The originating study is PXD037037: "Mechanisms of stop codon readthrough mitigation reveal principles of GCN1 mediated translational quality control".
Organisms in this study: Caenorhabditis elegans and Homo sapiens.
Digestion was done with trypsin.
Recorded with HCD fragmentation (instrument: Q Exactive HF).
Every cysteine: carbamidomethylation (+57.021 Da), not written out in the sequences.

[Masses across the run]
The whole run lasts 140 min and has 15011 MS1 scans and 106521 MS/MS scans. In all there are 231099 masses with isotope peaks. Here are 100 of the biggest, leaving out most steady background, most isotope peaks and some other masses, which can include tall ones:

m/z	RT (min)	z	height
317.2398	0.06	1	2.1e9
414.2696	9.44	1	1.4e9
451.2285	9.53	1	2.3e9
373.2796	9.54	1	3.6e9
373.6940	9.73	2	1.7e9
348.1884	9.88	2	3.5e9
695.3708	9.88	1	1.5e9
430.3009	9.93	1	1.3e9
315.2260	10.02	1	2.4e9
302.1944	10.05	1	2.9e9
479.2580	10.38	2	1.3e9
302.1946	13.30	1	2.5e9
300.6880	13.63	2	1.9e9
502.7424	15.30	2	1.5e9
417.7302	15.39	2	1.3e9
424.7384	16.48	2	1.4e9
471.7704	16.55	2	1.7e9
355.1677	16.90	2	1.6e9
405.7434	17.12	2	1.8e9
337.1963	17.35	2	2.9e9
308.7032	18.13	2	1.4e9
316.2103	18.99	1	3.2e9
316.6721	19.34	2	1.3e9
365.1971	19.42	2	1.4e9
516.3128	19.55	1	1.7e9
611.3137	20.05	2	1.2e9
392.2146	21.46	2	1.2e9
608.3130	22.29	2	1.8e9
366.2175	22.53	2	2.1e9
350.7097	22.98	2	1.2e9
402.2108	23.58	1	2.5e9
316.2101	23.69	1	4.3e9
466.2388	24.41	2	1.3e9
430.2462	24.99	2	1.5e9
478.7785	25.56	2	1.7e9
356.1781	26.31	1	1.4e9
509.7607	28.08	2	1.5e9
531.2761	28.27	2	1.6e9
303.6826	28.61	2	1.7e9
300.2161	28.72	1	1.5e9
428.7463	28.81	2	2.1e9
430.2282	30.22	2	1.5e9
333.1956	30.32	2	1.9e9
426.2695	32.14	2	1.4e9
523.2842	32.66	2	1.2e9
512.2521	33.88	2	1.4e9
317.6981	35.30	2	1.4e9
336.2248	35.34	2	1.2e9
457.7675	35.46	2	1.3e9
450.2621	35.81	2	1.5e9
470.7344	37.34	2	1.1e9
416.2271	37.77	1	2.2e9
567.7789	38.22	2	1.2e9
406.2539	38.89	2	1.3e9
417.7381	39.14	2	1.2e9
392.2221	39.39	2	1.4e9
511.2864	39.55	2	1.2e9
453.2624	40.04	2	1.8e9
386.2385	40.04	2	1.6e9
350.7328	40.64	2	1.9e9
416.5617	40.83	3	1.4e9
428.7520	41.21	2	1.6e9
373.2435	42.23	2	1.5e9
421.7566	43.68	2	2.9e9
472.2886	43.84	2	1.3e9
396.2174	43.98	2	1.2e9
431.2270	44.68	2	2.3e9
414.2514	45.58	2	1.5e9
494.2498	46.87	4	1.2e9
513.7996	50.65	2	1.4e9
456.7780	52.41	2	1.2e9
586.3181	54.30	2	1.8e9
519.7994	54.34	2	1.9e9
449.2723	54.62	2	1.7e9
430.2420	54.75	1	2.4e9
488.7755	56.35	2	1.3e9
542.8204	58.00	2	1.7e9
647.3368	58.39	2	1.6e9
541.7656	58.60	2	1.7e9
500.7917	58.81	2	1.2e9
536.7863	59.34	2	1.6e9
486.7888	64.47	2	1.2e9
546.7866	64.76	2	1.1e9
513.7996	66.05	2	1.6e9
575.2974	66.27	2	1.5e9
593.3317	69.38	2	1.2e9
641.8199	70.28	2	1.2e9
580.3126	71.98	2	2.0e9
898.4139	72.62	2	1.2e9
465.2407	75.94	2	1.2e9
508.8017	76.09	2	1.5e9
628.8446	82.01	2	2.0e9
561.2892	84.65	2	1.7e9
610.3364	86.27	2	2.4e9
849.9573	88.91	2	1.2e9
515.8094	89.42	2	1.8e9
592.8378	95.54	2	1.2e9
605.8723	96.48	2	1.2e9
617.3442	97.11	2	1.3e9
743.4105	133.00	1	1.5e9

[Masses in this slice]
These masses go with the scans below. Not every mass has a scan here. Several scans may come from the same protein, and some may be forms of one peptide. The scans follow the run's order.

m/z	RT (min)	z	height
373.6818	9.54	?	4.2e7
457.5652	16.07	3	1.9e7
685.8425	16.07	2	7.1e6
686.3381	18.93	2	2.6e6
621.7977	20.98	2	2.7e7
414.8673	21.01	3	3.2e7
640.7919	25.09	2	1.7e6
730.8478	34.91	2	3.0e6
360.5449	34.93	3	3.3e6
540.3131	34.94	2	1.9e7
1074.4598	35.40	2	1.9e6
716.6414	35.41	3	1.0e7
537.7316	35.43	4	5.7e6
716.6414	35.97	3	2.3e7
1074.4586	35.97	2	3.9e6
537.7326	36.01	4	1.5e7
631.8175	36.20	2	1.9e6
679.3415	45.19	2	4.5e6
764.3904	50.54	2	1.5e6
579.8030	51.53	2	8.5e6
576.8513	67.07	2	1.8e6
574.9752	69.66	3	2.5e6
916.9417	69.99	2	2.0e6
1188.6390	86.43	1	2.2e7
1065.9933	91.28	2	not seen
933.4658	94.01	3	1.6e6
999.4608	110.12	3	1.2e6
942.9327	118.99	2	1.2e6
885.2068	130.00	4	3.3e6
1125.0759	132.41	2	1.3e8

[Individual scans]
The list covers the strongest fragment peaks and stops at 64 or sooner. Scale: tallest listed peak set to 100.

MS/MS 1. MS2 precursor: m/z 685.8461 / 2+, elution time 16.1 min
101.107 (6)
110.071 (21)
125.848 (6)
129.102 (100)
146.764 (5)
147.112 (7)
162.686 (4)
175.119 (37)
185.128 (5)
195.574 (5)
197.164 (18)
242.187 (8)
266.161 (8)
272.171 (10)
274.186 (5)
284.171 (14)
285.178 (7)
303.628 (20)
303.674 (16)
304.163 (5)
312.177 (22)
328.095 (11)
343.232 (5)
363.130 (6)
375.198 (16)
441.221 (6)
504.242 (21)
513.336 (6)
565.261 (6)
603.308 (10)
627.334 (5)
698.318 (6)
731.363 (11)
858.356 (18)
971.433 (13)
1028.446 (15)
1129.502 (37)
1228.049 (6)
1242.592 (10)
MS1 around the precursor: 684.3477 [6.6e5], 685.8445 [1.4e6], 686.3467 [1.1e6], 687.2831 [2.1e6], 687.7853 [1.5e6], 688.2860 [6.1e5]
Likeliest peptide: KITGLCQEEHR (prob. 0.99)
Source protein: Large ribosomal subunit protein mL66 (MRPS18A, Q9NVS2, Homo sapiens)
Peaks accounted for: y1 175.119; y2 312.177; y3 441.221; y5 698.318; y6 858.356; y7 971.433; y8 1028.446; y9 1129.502; y9 2+ 565.261; y10 1242.592; b2 242.187; b3 343.232; b5 513.336; a1 101.107; Imm-H 110.071
Further peaks fit a co-eluting peptide: ESM[Oxidation]QM[Oxidation]QVEAER/2 at m/z 685.29, with y2 304.163; y3 375.198; y4 504.242; y5 603.308; y6 731.363

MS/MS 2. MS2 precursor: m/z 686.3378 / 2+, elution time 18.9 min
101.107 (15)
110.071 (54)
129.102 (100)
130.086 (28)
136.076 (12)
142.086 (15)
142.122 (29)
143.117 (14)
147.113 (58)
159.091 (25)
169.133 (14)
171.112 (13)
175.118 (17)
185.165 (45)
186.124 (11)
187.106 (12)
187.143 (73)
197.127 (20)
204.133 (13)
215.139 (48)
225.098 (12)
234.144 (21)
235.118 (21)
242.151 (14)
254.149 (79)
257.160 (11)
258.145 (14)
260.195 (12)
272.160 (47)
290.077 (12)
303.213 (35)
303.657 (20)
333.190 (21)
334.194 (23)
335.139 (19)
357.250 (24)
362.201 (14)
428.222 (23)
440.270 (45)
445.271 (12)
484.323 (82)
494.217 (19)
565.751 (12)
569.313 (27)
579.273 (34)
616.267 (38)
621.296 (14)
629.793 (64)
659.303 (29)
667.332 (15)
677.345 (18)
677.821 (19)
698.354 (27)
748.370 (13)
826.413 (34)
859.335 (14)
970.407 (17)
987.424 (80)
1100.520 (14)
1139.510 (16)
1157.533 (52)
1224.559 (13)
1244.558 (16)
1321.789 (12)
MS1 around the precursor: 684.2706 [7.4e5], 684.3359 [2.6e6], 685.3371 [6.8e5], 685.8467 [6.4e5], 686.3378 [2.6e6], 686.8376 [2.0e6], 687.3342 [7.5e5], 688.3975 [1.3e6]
Likeliest peptide: ITGLCQ[Deamidated]EEHRK (prob. 0.99)
Source protein: Large ribosomal subunit protein mL66 (MRPS18A, Q9NVS2, Homo sapiens)
Peaks accounted for: y1 147.113; y2 303.213; y3 440.270; y4 569.313; y5 698.354; y7 987.424; y7 2+ 494.217; y8 1100.520; y9 1157.533; y9 2+ 579.273; y10 2+ 629.793; b2 215.139; b3 272.160; y1-H2O 129.102; y1-NH3 130.086; y7-NH3 970.407; y9-H2O 1139.510; b2-H2O 197.127; b3-H2O 254.149; a2 187.143; parent-NH3 2+ 677.821; int(GL-CO) 143.117; int(GL) 171.112; int(CQ[Deamidated]) 290.077; Imm-K 101.107; Imm-H 110.071

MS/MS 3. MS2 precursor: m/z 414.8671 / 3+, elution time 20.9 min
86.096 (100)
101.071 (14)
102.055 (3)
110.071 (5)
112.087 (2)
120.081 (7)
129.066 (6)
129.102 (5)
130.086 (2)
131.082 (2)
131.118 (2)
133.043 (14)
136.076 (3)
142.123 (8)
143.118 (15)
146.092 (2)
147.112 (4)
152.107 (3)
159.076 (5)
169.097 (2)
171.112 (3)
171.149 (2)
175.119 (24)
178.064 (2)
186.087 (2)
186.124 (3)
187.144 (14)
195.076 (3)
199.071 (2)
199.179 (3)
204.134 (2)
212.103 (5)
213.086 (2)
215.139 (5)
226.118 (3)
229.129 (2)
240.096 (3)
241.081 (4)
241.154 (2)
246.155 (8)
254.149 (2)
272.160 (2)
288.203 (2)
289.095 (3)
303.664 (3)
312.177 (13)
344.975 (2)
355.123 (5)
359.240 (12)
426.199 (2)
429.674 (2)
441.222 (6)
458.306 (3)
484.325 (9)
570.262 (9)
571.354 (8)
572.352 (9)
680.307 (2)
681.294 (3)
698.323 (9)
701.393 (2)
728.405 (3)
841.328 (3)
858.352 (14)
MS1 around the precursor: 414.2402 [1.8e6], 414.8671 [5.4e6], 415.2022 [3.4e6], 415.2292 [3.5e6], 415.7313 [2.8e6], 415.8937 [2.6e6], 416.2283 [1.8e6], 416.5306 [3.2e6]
Against scan 1, the neutral mass is about 128.10 Da lighter. Shared peaks include that scan's y1, y2, y3, y5 and y6. Moved by the same mass: scan 1's b3 to 215.139 (b2 here).
Likeliest peptide: ITGLCQEEHR (prob. 0.99)
Source protein: Large ribosomal subunit protein mL66 (MRPS18A, Q9NVS2, Homo sapiens)
Peaks accounted for: y1 175.119; y2 312.177; y3 441.222; y4 570.262; y5 698.323; y6 858.352; b2 215.139; b3 272.160; y5-H2O 680.307; y5-NH3 681.294; y6-NH3 841.328; b3-H2O 254.149; a2 187.144; int(TG-CO) 131.082; int(GL-CO) 143.118; int(TG) 159.076; int(GL) 171.112; int(CQ) 289.095; Imm-L/I 86.096; Imm-Q 101.071; Imm-E 102.055; Imm-H 110.071; Imm-R-NH3 112.087; Imm-C(cam) 133.043

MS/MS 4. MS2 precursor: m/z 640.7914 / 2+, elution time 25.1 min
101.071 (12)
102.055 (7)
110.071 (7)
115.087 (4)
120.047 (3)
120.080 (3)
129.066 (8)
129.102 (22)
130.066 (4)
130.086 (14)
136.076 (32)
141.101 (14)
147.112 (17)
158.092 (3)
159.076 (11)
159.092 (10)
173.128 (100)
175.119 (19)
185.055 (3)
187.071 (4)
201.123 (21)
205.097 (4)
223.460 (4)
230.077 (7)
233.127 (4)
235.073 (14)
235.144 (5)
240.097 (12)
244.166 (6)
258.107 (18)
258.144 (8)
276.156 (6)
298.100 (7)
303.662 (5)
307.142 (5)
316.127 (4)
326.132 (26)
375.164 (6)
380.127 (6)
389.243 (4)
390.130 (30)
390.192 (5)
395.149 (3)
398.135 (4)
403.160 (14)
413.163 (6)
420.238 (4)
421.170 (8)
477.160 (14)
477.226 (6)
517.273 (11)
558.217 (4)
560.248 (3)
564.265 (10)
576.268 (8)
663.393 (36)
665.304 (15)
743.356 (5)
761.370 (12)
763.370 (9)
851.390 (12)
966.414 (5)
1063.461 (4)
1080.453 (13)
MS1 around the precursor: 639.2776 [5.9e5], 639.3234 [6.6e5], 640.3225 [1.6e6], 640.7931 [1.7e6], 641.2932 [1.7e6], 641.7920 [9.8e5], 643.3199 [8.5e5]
Likeliest peptide: TVNDWTSSNEK (prob. 0.99)
Source protein: Pericentrin (PCNT, O95613, Homo sapiens)
Peaks accounted for: y1 147.112; y2 276.156; y3 390.192; y4 477.226; y5 564.265; y6 665.304; y7 851.390; y8 966.414; y9 1080.453; b2 201.123; y1-H2O 129.102; y1-NH3 130.086; y2-H2O 258.144; b4-NH3 413.163; a2 173.128; int(WTS) 375.164; int(DWT) 403.160; Imm-E 102.055; Imm-W 159.092

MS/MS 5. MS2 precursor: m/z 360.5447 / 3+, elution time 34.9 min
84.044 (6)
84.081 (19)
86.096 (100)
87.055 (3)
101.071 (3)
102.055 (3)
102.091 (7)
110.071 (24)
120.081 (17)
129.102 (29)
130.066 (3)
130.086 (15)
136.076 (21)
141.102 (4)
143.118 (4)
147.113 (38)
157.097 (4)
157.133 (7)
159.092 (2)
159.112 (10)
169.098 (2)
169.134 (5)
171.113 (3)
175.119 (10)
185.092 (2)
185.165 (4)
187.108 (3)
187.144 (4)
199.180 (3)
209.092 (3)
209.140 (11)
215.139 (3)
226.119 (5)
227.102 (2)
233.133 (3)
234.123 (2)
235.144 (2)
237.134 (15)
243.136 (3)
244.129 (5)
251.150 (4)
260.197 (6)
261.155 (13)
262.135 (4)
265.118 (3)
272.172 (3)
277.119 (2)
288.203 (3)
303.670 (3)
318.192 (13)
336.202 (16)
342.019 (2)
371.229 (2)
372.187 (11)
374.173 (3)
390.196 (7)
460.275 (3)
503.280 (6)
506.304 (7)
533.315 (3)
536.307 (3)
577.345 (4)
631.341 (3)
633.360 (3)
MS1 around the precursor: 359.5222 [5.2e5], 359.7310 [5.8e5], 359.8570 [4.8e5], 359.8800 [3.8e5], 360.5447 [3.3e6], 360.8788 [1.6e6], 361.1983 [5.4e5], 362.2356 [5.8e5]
Likeliest peptide: HVVLGAIENK (prob. 0.99)
Source protein: N-alpha-acetyltransferase 10 (NAA10, P41227, Homo sapiens)
Peaks accounted for: y1 147.113; y2 261.155; y3 390.196; y4 503.280; y6 631.341; b2 237.134; b3 336.202; b5 506.304; b6 577.345; y1-H2O 129.102; y1-NH3 130.086; y2-NH3 244.129; y3-H2O 372.187; y4-H2O 2+ 243.136; b3-H2O 318.192; a2 209.140; int(LG-CO) 143.118; int(LG) 171.113; Imm-E-H2O 84.044; Imm-K-NH3 84.081; Imm-L/I 86.096; Imm-N 87.055; Imm-E 102.055; Imm-H 110.071

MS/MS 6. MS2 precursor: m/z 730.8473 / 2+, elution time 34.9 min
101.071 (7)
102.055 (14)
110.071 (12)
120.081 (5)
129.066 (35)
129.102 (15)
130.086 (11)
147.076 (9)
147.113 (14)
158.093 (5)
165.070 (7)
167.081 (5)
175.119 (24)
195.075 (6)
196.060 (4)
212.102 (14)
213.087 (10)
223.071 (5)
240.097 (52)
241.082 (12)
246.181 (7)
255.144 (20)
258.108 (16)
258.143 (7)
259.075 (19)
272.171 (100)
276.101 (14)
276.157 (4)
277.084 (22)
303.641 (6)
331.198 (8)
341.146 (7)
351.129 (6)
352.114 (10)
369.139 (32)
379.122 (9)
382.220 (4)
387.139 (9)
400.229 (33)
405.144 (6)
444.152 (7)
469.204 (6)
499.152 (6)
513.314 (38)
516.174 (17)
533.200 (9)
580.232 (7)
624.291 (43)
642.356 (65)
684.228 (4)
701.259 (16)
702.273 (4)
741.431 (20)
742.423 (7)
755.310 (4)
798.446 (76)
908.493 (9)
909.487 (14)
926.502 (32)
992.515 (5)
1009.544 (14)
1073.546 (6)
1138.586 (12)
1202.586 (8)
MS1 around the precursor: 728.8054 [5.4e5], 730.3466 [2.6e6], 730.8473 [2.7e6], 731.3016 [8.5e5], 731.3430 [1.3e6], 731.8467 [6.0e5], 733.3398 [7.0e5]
Likeliest peptide: EQEM[Oxidation]QGVELQPR with an M+1 precursor (prob. 0.99)
Source protein: Pericentrin (PCNT, O95613, Homo sapiens)
Peaks accounted for: y1 175.119; y2 272.171; y3 400.229; y4 513.314; y5 642.356; y6 741.431; y7 798.446; y8 926.502; y9 1073.546; y10 1202.586; b2 258.108; y1-NH3 158.093; y2-NH3 255.144; y3-H2O 382.220; y8-H2O 908.493; y9-CH4SO 1009.544; y10-CH4SO 1138.586; b2-H2O 240.097; b2-NH3 241.082; b3-H2O 369.139; b4-H2O 516.174; b6-H2O 701.259; a1 102.055; int(EM[Oxidation]-H2O) 259.075; int(M[Oxidation]Q) 276.101; int(EM[Oxidation]) 277.084; int(QEM[Oxidation]) 405.144; int(QEM[Oxidation]Q) 533.200; Imm-Q 101.071

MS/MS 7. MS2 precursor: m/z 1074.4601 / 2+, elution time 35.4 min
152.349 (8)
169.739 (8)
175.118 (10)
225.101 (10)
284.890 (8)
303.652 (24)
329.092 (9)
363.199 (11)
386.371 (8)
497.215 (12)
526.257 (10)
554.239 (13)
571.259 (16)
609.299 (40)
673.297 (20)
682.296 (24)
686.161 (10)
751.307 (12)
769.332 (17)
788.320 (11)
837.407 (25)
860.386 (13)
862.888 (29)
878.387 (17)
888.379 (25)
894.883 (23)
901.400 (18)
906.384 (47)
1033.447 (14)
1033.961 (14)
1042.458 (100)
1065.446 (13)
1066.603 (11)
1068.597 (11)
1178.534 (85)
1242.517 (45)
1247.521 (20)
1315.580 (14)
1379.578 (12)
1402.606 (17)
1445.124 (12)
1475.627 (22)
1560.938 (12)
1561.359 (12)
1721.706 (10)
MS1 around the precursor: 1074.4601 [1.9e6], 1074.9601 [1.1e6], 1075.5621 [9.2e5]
Likeliest peptide: LMDHGQSHPEDIDM[Oxidation]YSTR (prob. 0.99)
Source protein: MICOS complex subunit MIC27 (APOOL, Q6UXV4, Homo sapiens)
Peaks accounted for: y1 175.118; y3 363.199; y4 526.257; y5 673.297; y6 788.320; y7 901.400; y10 1242.517; y11 1379.578; y15 2+ 894.883; b4 497.215; b5 554.239; b6 682.296; b7 769.332; b8 906.384; b11 1247.521; b13 1475.627; y5-CH4SO 609.299; y7-CH4SO 837.407; y10-CH4SO 1178.534; y11-CH4SO 1315.580; b7-H2O 751.307; b8-H2O 888.379; b15-CH4SO 1721.706; a8 878.387; parent-CH4SO 2+ 1042.458; parent-H2O 2+ 1065.446

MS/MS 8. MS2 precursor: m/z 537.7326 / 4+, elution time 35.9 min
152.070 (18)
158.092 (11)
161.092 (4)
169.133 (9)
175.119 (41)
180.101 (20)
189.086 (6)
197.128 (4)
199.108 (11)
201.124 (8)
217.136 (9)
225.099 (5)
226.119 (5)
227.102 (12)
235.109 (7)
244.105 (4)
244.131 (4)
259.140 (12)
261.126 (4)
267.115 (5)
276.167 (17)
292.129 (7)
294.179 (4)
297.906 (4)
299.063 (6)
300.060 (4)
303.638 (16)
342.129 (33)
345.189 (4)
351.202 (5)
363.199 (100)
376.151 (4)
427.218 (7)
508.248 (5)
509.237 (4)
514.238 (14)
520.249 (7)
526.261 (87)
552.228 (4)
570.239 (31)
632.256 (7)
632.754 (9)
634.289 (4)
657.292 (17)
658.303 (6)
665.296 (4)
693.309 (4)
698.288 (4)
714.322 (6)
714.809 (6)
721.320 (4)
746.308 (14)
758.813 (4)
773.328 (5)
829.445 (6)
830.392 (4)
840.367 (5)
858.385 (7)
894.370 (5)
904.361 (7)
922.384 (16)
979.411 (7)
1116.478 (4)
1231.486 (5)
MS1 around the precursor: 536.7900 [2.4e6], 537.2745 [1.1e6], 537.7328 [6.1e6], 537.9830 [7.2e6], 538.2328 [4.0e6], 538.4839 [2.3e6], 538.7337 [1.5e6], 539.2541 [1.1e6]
The same neutral mass as scan 7, at another charge. A modification may sit on another residue here, which would move the fragments between the two sites. Recurring here: scan 7's y1, y3 and y4.
Likeliest peptide: LM[Oxidation]DHGQSHPEDIDMYSTR (prob. 0.99)
Source protein: MICOS complex subunit MIC27 (APOOL, Q6UXV4, Homo sapiens)
Peaks accounted for: y1 175.119; y2 276.167; y3 363.199; y4 526.261; y5 657.292; b2 261.126; b3 376.151; b5 570.239; b6 698.288; b8 922.384; b11 2+ 632.256; b13 2+ 746.308; y1-NH3 158.092; y2-NH3 259.140; y3-H2O 345.189; y4-H2O 508.248; y4-NH3 509.237; b2-CH4SO 197.128; b5-H2O 552.228; b6-CH4SO 634.289; b7-CH4SO 721.320; b8-CH4SO 858.385; b8-H2O 904.361; int(ST-CO) 161.092; int(ST) 189.086; int(PE-CO) 199.108; int(SH) 225.099; int(PE) 227.102; int(PED) 342.129; b11 2+ isotope 632.754

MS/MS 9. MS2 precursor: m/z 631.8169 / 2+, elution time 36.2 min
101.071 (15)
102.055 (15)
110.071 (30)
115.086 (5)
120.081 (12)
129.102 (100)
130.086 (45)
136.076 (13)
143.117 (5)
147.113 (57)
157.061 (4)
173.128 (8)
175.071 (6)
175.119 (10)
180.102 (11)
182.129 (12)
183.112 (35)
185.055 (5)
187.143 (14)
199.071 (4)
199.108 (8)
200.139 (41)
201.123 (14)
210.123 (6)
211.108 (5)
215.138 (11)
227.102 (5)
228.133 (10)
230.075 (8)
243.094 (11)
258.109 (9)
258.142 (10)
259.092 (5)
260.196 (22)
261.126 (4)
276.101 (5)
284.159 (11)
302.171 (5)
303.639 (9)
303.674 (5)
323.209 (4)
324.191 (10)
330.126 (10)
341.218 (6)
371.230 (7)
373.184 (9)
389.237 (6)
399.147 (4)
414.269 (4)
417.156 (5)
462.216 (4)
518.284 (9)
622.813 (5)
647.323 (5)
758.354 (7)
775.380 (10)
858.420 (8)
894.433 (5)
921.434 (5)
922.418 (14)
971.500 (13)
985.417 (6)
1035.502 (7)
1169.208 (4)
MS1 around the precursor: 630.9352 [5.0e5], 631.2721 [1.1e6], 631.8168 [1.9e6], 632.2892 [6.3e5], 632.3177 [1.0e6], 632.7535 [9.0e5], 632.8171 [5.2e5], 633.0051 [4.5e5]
Likeliest peptide: QVLM[Oxidation]QEEEIK (prob. 0.99)
Source protein: Pericentrin (PCNT, O95613, Homo sapiens)
Peaks accounted for: y1 147.113; y2 260.196; y3 389.237; y4 518.284; y5 647.323; y6 775.380; y7 922.418; y8 1035.502; b2 228.133; b3 341.218; y1-H2O 129.102; y1-NH3 130.086; y3-H2O 371.230; y6-NH3 758.354; y7-CH4SO 858.420; y8-CH4SO 971.500; b2-H2O 210.123; b2-NH3 211.108; b3-H2O 323.209; b3-NH3 324.191; a1 101.071; a2 200.139; parent-H2O 2+ 622.813; Imm-E 102.055

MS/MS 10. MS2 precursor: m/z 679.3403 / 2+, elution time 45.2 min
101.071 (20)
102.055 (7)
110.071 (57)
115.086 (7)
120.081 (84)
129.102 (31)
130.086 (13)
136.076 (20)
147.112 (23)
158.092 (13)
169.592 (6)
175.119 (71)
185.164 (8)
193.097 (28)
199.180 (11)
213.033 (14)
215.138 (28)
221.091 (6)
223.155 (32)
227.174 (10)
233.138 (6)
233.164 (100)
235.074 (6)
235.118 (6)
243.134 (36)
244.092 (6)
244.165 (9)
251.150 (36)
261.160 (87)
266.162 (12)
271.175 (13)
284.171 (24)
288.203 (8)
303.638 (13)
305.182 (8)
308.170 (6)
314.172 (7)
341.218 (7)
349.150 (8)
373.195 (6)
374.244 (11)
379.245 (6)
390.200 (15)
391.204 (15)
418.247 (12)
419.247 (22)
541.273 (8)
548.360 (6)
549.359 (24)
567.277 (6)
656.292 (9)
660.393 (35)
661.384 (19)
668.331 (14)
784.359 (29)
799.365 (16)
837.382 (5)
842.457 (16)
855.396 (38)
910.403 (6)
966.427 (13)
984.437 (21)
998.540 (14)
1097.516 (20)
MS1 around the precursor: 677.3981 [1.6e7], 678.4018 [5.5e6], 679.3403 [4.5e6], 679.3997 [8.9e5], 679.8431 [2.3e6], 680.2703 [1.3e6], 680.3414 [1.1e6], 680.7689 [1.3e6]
Likeliest peptide: FLLEAGADQEHK (prob. 0.99)
Source protein: Ankyrin repeat domain-containing protein 17 (ANKRD17, O75179, Homo sapiens) (or a close relative)
Peaks accounted for: y1 147.112; y2 284.171; y4 541.273; y5 656.292; y7 784.359; y8 855.396; y9 984.437; y10 1097.516; b2 261.160; b3 374.244; y1-H2O 129.102; y1-NH3 130.086; y2-H2O 266.162; y8-H2O 837.382; y9-H2O 966.427; a2 233.164; int(LL-CO) 199.180; int(LE-CO) 215.138; int(LL) 227.174; int(LE) 243.134; int(DQ) 244.092; int(LEA) 314.172; Imm-Q 101.071; Imm-E 102.055; Imm-H 110.071; Imm-F 120.081

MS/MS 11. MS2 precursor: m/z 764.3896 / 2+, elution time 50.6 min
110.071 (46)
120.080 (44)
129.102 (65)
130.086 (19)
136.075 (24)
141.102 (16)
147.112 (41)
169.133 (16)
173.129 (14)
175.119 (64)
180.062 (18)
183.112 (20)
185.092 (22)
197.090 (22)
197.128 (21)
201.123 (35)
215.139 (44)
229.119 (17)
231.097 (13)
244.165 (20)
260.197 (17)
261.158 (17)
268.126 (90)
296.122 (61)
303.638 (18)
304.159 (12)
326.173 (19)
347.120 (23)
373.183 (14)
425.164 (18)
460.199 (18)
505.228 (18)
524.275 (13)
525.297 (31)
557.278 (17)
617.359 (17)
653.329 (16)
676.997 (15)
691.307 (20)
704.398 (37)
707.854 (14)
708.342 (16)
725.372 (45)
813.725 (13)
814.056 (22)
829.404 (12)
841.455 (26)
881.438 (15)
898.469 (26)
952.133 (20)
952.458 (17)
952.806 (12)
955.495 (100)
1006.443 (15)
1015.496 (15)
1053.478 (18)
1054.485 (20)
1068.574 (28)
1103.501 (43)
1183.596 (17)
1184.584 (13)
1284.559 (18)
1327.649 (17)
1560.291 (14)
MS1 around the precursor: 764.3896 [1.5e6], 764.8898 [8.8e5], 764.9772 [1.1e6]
Likeliest peptide: LSGSDLGGHSSLLER (prob. 0.99)
Source protein: Pericentrin (PCNT, O95613, Homo sapiens)
Peaks accounted for: y1 175.119; y2 304.159; y5 617.359; y6 704.398; y7 841.455; y8 898.469; y9 955.495; y10 1068.574; y11 1183.596; y13 1327.649; y14 2+ 707.854; b2 201.123; b5 460.199; y8-NH3 881.438; b2-H2O 183.112; a2 173.129; int(SGSD) 347.120; Imm-H 110.071

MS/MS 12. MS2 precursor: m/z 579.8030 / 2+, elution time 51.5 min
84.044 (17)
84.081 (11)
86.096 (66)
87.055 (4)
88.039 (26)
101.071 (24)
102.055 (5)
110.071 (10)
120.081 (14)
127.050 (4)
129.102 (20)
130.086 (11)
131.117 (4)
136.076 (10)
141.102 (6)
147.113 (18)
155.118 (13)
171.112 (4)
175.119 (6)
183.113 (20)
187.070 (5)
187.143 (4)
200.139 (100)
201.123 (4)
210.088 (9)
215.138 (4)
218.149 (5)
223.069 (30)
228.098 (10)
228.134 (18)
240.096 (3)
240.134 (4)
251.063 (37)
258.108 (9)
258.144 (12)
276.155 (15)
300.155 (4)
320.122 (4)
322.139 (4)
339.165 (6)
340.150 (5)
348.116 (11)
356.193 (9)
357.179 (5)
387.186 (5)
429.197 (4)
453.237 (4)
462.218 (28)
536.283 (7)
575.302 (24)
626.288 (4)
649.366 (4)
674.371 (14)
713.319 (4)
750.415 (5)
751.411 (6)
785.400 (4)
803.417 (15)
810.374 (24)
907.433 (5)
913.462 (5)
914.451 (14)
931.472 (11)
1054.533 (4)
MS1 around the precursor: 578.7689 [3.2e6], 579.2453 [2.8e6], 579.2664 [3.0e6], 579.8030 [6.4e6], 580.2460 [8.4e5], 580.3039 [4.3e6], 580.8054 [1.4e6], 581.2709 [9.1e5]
Likeliest peptide: NLQEVLGEEK (prob. 0.99)
Source protein: Tyrosine--tRNA ligase, cytoplasmic (YARS1, P54577, Homo sapiens)
Peaks accounted for: y1 147.113; y2 276.155; y4 462.218; y5 575.302; y6 674.371; y7 803.417; y8 931.472; b2 228.134; b3 356.193; y1-H2O 129.102; y1-NH3 130.086; y2-H2O 258.144; y3-H2O 387.186; y7-H2O 785.400; y8-H2O 913.462; y8-NH3 914.451; b3-NH3 339.165; a1 87.055; a2 200.139; int(LG) 171.112; int(GE) 187.070; int(QE-H2O) 240.096; int(QE) 258.108; int(LGE) 300.155; int(QEV) 357.179; int(LGEE) 429.197; Imm-E-H2O 84.044; Imm-K-NH3 84.081; Imm-L/I 86.096; Imm-Q 101.071; Imm-E 102.055

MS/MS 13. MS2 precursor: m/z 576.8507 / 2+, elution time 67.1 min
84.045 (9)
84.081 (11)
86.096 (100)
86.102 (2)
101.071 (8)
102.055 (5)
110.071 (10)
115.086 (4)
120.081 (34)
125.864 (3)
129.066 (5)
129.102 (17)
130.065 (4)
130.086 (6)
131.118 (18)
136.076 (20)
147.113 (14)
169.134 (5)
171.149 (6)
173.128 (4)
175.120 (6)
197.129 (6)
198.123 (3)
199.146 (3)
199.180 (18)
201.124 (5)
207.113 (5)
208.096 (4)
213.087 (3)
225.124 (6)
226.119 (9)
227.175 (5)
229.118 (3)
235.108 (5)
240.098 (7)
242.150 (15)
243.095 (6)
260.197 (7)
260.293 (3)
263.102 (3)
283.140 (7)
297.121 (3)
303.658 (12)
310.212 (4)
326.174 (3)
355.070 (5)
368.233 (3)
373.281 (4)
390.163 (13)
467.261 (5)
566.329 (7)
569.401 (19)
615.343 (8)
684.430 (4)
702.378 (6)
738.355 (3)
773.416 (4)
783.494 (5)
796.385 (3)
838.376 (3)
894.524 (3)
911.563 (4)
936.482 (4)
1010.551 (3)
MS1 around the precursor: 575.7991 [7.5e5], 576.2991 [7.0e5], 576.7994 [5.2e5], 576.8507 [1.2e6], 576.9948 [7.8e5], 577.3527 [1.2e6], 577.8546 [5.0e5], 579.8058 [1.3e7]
Likeliest peptide: LQQVDPVLLK (prob. 0.99)
Source protein: Ankyrin repeat domain-containing protein 17 (ANKRD17, O75179, Homo sapiens)
Peaks accounted for: y1 147.113; y2 260.197; y3 373.281; y5 569.401; y6 684.430; y7 783.494; y8 911.563; b2 242.150; y1-H2O 129.102; y1-NH3 130.086; y8-NH3 894.524; b2-NH3 225.124; int(PVL) 310.212; Imm-Q-NH3 84.045; Imm-K-NH3 84.081; Imm-L/I 86.096; Imm-Q 101.071
Further peaks fit a co-eluting peptide: LLPQGLAVYASPENKK/3 at m/z 576.66, with b2 227.175; y5 615.343; y6 702.378; y7 773.416; y8 936.482

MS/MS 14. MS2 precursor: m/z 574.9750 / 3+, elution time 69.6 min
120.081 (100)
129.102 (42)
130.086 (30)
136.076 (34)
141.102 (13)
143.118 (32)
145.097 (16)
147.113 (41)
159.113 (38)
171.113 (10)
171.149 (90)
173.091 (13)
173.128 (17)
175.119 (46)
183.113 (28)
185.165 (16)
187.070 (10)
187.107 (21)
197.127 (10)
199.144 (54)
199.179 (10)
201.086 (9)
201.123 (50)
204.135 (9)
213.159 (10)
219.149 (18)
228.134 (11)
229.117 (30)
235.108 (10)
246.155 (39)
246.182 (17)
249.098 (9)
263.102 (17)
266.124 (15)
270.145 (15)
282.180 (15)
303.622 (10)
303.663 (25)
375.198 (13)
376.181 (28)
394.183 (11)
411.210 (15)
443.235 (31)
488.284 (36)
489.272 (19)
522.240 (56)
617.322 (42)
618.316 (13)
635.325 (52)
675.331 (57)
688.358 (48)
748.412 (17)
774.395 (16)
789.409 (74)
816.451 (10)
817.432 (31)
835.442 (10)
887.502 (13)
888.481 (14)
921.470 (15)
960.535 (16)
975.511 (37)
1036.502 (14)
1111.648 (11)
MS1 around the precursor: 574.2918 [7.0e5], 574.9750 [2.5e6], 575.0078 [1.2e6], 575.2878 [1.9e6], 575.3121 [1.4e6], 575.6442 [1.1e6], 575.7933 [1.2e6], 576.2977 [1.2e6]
Likeliest peptide: HQQQLLSVTAELEAR (prob. 0.99)
Source protein: Pericentrin (PCNT, O95613, Homo sapiens)
Peaks accounted for: y1 175.119; y2 246.155; y3 375.198; y4 488.284; y5 617.322; y6 688.358; y7 789.409; y8 888.481; y9 975.511; b2 266.124; b3 394.183; b4 522.240; b5 635.325; b6 748.412; b7 835.442; b11 2+ 618.316; b2-NH3 249.098; b7-H2O 817.432

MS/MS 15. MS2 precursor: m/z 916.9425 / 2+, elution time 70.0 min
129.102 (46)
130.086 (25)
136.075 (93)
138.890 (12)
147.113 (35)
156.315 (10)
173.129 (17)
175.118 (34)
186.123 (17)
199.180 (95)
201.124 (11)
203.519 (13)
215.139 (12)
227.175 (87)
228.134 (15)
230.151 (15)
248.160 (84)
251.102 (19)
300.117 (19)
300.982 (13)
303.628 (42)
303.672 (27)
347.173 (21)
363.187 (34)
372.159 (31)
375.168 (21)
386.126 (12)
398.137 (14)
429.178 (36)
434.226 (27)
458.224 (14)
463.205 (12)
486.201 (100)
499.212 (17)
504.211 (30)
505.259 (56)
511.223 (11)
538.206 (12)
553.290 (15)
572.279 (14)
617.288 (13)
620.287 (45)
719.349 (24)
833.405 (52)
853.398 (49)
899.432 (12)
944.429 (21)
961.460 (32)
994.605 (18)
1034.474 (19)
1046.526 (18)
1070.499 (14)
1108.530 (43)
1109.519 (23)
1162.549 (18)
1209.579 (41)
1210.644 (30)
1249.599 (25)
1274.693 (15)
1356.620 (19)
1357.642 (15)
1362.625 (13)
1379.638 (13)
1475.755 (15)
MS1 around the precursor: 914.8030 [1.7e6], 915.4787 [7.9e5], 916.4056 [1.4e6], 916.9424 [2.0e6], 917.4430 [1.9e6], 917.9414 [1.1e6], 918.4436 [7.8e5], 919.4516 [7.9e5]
Likeliest peptide: LLYSM[Oxidation]TFQNVDAADTK (prob. 0.99)
Source protein: Pericentrin (PCNT, O95613, Homo sapiens)
Peaks accounted for: y1 147.113; y2 248.160; y3 363.187; y4 434.226; y5 505.259; y6 620.287; y7 719.349; y8 833.405; y9 961.460; y10 1108.530; y11 1209.579; y12 1356.620; b2 227.175; y1-H2O 129.102; y1-NH3 130.086; y2-H2O 230.151; y9-NH3 944.429; y13-CH4SO 1379.638; a2 199.180; int(YS) 251.102; int(YSM[Oxidation]) 398.137; int(LYSM[Oxidation]) 511.223; Imm-Y 136.075

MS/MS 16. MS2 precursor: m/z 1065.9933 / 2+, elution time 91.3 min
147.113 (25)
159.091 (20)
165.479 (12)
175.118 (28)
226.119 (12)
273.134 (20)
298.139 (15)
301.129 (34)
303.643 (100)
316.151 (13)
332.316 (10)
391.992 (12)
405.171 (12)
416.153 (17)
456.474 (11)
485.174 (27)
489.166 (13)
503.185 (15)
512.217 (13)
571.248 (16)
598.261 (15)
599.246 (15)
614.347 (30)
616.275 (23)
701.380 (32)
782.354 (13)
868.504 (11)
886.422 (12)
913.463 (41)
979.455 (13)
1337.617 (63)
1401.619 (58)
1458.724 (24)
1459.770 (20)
Likeliest peptide: NWDSLIPDEM[Oxidation]PDSPIQEK with an M+1 precursor (prob. 0.99)
Source protein: Pericentrin (PCNT, O95613, Homo sapiens)
Peaks accounted for: y1 147.113; y5 614.347; y6 701.380; y8 913.463; y12 1401.619; b2 301.129; b3 416.153; b4 503.185; b5 616.275; y12-CH4SO 1337.617; b4-H2O 485.174; b5-H2O 598.261; b5-NH3 599.246; a2 273.134; int(DSL-H2O) 298.139; int(DSL) 316.151; int(PDEM[Oxidation]) 489.166; Imm-W 159.091

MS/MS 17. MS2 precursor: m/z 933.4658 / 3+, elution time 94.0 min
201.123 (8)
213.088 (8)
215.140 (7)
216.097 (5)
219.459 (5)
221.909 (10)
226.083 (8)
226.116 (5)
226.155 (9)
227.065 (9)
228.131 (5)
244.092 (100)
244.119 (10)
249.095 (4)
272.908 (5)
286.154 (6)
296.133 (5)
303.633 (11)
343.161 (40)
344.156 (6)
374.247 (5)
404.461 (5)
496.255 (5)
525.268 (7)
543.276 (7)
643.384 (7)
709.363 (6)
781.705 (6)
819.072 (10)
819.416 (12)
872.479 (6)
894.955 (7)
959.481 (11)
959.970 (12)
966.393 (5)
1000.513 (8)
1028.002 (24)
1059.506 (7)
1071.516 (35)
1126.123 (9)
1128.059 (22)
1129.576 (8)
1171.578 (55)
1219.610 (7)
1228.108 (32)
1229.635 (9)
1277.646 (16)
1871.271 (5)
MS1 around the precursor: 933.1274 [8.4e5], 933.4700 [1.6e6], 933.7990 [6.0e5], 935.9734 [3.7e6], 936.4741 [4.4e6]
Likeliest peptide: DQVLSLSHEIEECRSELEVLQQR with an M+1 precursor (prob. 0.90)
Source protein: Pericentrin (PCNT, O95613, Homo sapiens)
Peaks accounted for: y5 643.384; y11 2+ 709.363; y14 2+ 894.955; y15 2+ 959.481; y16 2+ 1028.002; y17 2+ 1071.516; y18 2+ 1128.059; y19 2+ 1171.578; y20 2+ 1228.108; y21 2+ 1277.646; b2 244.092; b3 343.161; b5 543.276; y2-NH3 286.154; y20-NH3 2+ 1219.610; b2-H2O 226.083; b2-NH3 227.065; b5-H2O 525.268; a2 216.097; int(LS) 201.123

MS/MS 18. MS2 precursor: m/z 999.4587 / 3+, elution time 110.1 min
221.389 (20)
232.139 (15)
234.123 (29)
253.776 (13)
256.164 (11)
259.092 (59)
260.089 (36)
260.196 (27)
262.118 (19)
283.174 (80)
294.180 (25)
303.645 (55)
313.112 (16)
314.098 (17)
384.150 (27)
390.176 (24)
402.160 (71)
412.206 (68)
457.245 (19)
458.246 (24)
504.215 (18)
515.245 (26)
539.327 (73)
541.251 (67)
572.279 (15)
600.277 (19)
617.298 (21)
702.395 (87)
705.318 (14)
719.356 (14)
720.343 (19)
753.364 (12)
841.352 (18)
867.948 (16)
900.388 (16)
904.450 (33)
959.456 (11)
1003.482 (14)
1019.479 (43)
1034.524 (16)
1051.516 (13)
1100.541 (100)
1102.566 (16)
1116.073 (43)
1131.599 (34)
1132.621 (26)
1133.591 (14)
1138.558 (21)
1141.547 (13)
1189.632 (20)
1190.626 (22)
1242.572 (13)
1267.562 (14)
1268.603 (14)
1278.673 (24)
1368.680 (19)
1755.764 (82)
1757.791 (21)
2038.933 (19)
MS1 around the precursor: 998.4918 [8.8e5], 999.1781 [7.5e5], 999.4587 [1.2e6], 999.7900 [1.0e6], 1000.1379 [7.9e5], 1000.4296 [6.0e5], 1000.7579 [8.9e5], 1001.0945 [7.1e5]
Likeliest peptide: unidentified

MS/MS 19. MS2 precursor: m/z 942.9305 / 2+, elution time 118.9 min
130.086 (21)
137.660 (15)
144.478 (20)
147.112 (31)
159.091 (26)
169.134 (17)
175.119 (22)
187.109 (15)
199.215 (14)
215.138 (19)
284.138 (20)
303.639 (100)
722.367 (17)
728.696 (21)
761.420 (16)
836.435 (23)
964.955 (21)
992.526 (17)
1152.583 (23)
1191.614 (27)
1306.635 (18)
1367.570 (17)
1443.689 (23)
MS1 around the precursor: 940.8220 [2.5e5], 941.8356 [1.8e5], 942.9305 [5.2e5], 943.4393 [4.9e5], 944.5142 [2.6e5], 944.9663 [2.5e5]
Likeliest peptide: none found

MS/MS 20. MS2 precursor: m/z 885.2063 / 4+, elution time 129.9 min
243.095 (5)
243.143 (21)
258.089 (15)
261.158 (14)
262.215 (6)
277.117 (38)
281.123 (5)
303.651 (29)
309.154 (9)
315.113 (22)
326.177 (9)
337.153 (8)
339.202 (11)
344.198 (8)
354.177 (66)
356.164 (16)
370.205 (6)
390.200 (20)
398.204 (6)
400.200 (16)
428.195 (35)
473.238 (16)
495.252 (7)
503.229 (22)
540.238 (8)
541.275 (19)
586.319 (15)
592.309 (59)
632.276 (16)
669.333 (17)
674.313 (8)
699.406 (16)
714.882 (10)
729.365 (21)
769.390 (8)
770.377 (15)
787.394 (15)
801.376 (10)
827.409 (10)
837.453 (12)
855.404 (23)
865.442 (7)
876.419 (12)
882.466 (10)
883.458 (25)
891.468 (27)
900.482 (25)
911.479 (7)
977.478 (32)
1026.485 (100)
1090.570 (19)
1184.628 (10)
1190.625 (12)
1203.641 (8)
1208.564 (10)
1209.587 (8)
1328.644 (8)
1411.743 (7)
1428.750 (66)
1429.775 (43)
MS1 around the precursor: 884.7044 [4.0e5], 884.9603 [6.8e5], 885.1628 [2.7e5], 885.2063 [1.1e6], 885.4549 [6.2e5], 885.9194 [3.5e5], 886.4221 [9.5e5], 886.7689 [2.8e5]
Likeliest peptide: none found

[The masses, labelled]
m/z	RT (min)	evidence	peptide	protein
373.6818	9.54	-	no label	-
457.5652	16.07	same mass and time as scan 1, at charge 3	KITGLCQEEHR	MRPS18A
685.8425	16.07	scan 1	KITGLCQEEHR	MRPS18A
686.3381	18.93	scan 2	ITGLCQ[Deamidated]EEHRK	MRPS18A
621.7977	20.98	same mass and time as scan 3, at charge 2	ITGLCQEEHR	MRPS18A
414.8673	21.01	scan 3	ITGLCQEEHR	MRPS18A
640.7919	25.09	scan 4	TVNDWTSSNEK	PCNT
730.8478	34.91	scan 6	EQEM[Oxidation]QGVELQPR with an M+1 precursor	PCNT
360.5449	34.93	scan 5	HVVLGAIENK	NAA10
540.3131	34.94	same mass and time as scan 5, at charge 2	HVVLGAIENK	NAA10
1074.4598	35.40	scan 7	LMDHGQSHPEDIDM[Oxidation]YSTR	APOOL
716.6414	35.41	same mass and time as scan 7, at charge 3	LMDHGQSHPEDIDM[Oxidation]YSTR	APOOL
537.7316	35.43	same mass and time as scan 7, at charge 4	LMDHGQSHPEDIDM[Oxidation]YSTR	APOOL
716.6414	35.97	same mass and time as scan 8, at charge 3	LM[Oxidation]DHGQSHPEDIDMYSTR	APOOL
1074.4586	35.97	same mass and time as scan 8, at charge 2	LM[Oxidation]DHGQSHPEDIDMYSTR	APOOL
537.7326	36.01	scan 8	LM[Oxidation]DHGQSHPEDIDMYSTR	APOOL
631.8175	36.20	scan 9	QVLM[Oxidation]QEEEIK	PCNT
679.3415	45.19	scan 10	FLLEAGADQEHK	ANKRD17 (or a close relative)
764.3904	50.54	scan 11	LSGSDLGGHSSLLER	PCNT
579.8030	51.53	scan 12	NLQEVLGEEK	YARS1
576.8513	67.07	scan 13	LQQVDPVLLK	ANKRD17
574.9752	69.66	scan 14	HQQQLLSVTAELEAR	PCNT
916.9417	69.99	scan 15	LLYSM[Oxidation]TFQNVDAADTK	PCNT
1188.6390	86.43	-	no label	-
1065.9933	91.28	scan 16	NWDSLIPDEM[Oxidation]PDSPIQEK with an M+1 precursor	PCNT
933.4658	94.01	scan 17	DQVLSLSHEIEECRSELEVLQQR with an M+1 precursor	PCNT
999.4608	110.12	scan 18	no label	-
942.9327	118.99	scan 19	no label	-
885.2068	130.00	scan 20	no label	-
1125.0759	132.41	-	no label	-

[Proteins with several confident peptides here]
- Scans 1, 2 and 3: 3 peptides of Large ribosomal subunit protein mL66 (MRPS18A, Q9NVS2, Homo sapiens). These scans cover residues 103-114 of its 196 residues.
- Scans 4, 6, 9, 11, 14, 15, 16 and 17: 8 peptides of Pericentrin (PCNT, O95613, Homo sapiens). These scans cover residues 908-922, 1107-1129, 1556-1565, 2080-2095, 2165-2182, 2464-2490 and 3000-3010 of its 3336 residues.
- Scans 10 and 13: 2 peptides of Ankyrin repeat domain-containing protein 17 (ANKRD17, O75179, Homo sapiens). These scans cover residues 419-430 and 929-938 of its 2603 residues. 1 of the peptides could also come from a close relative.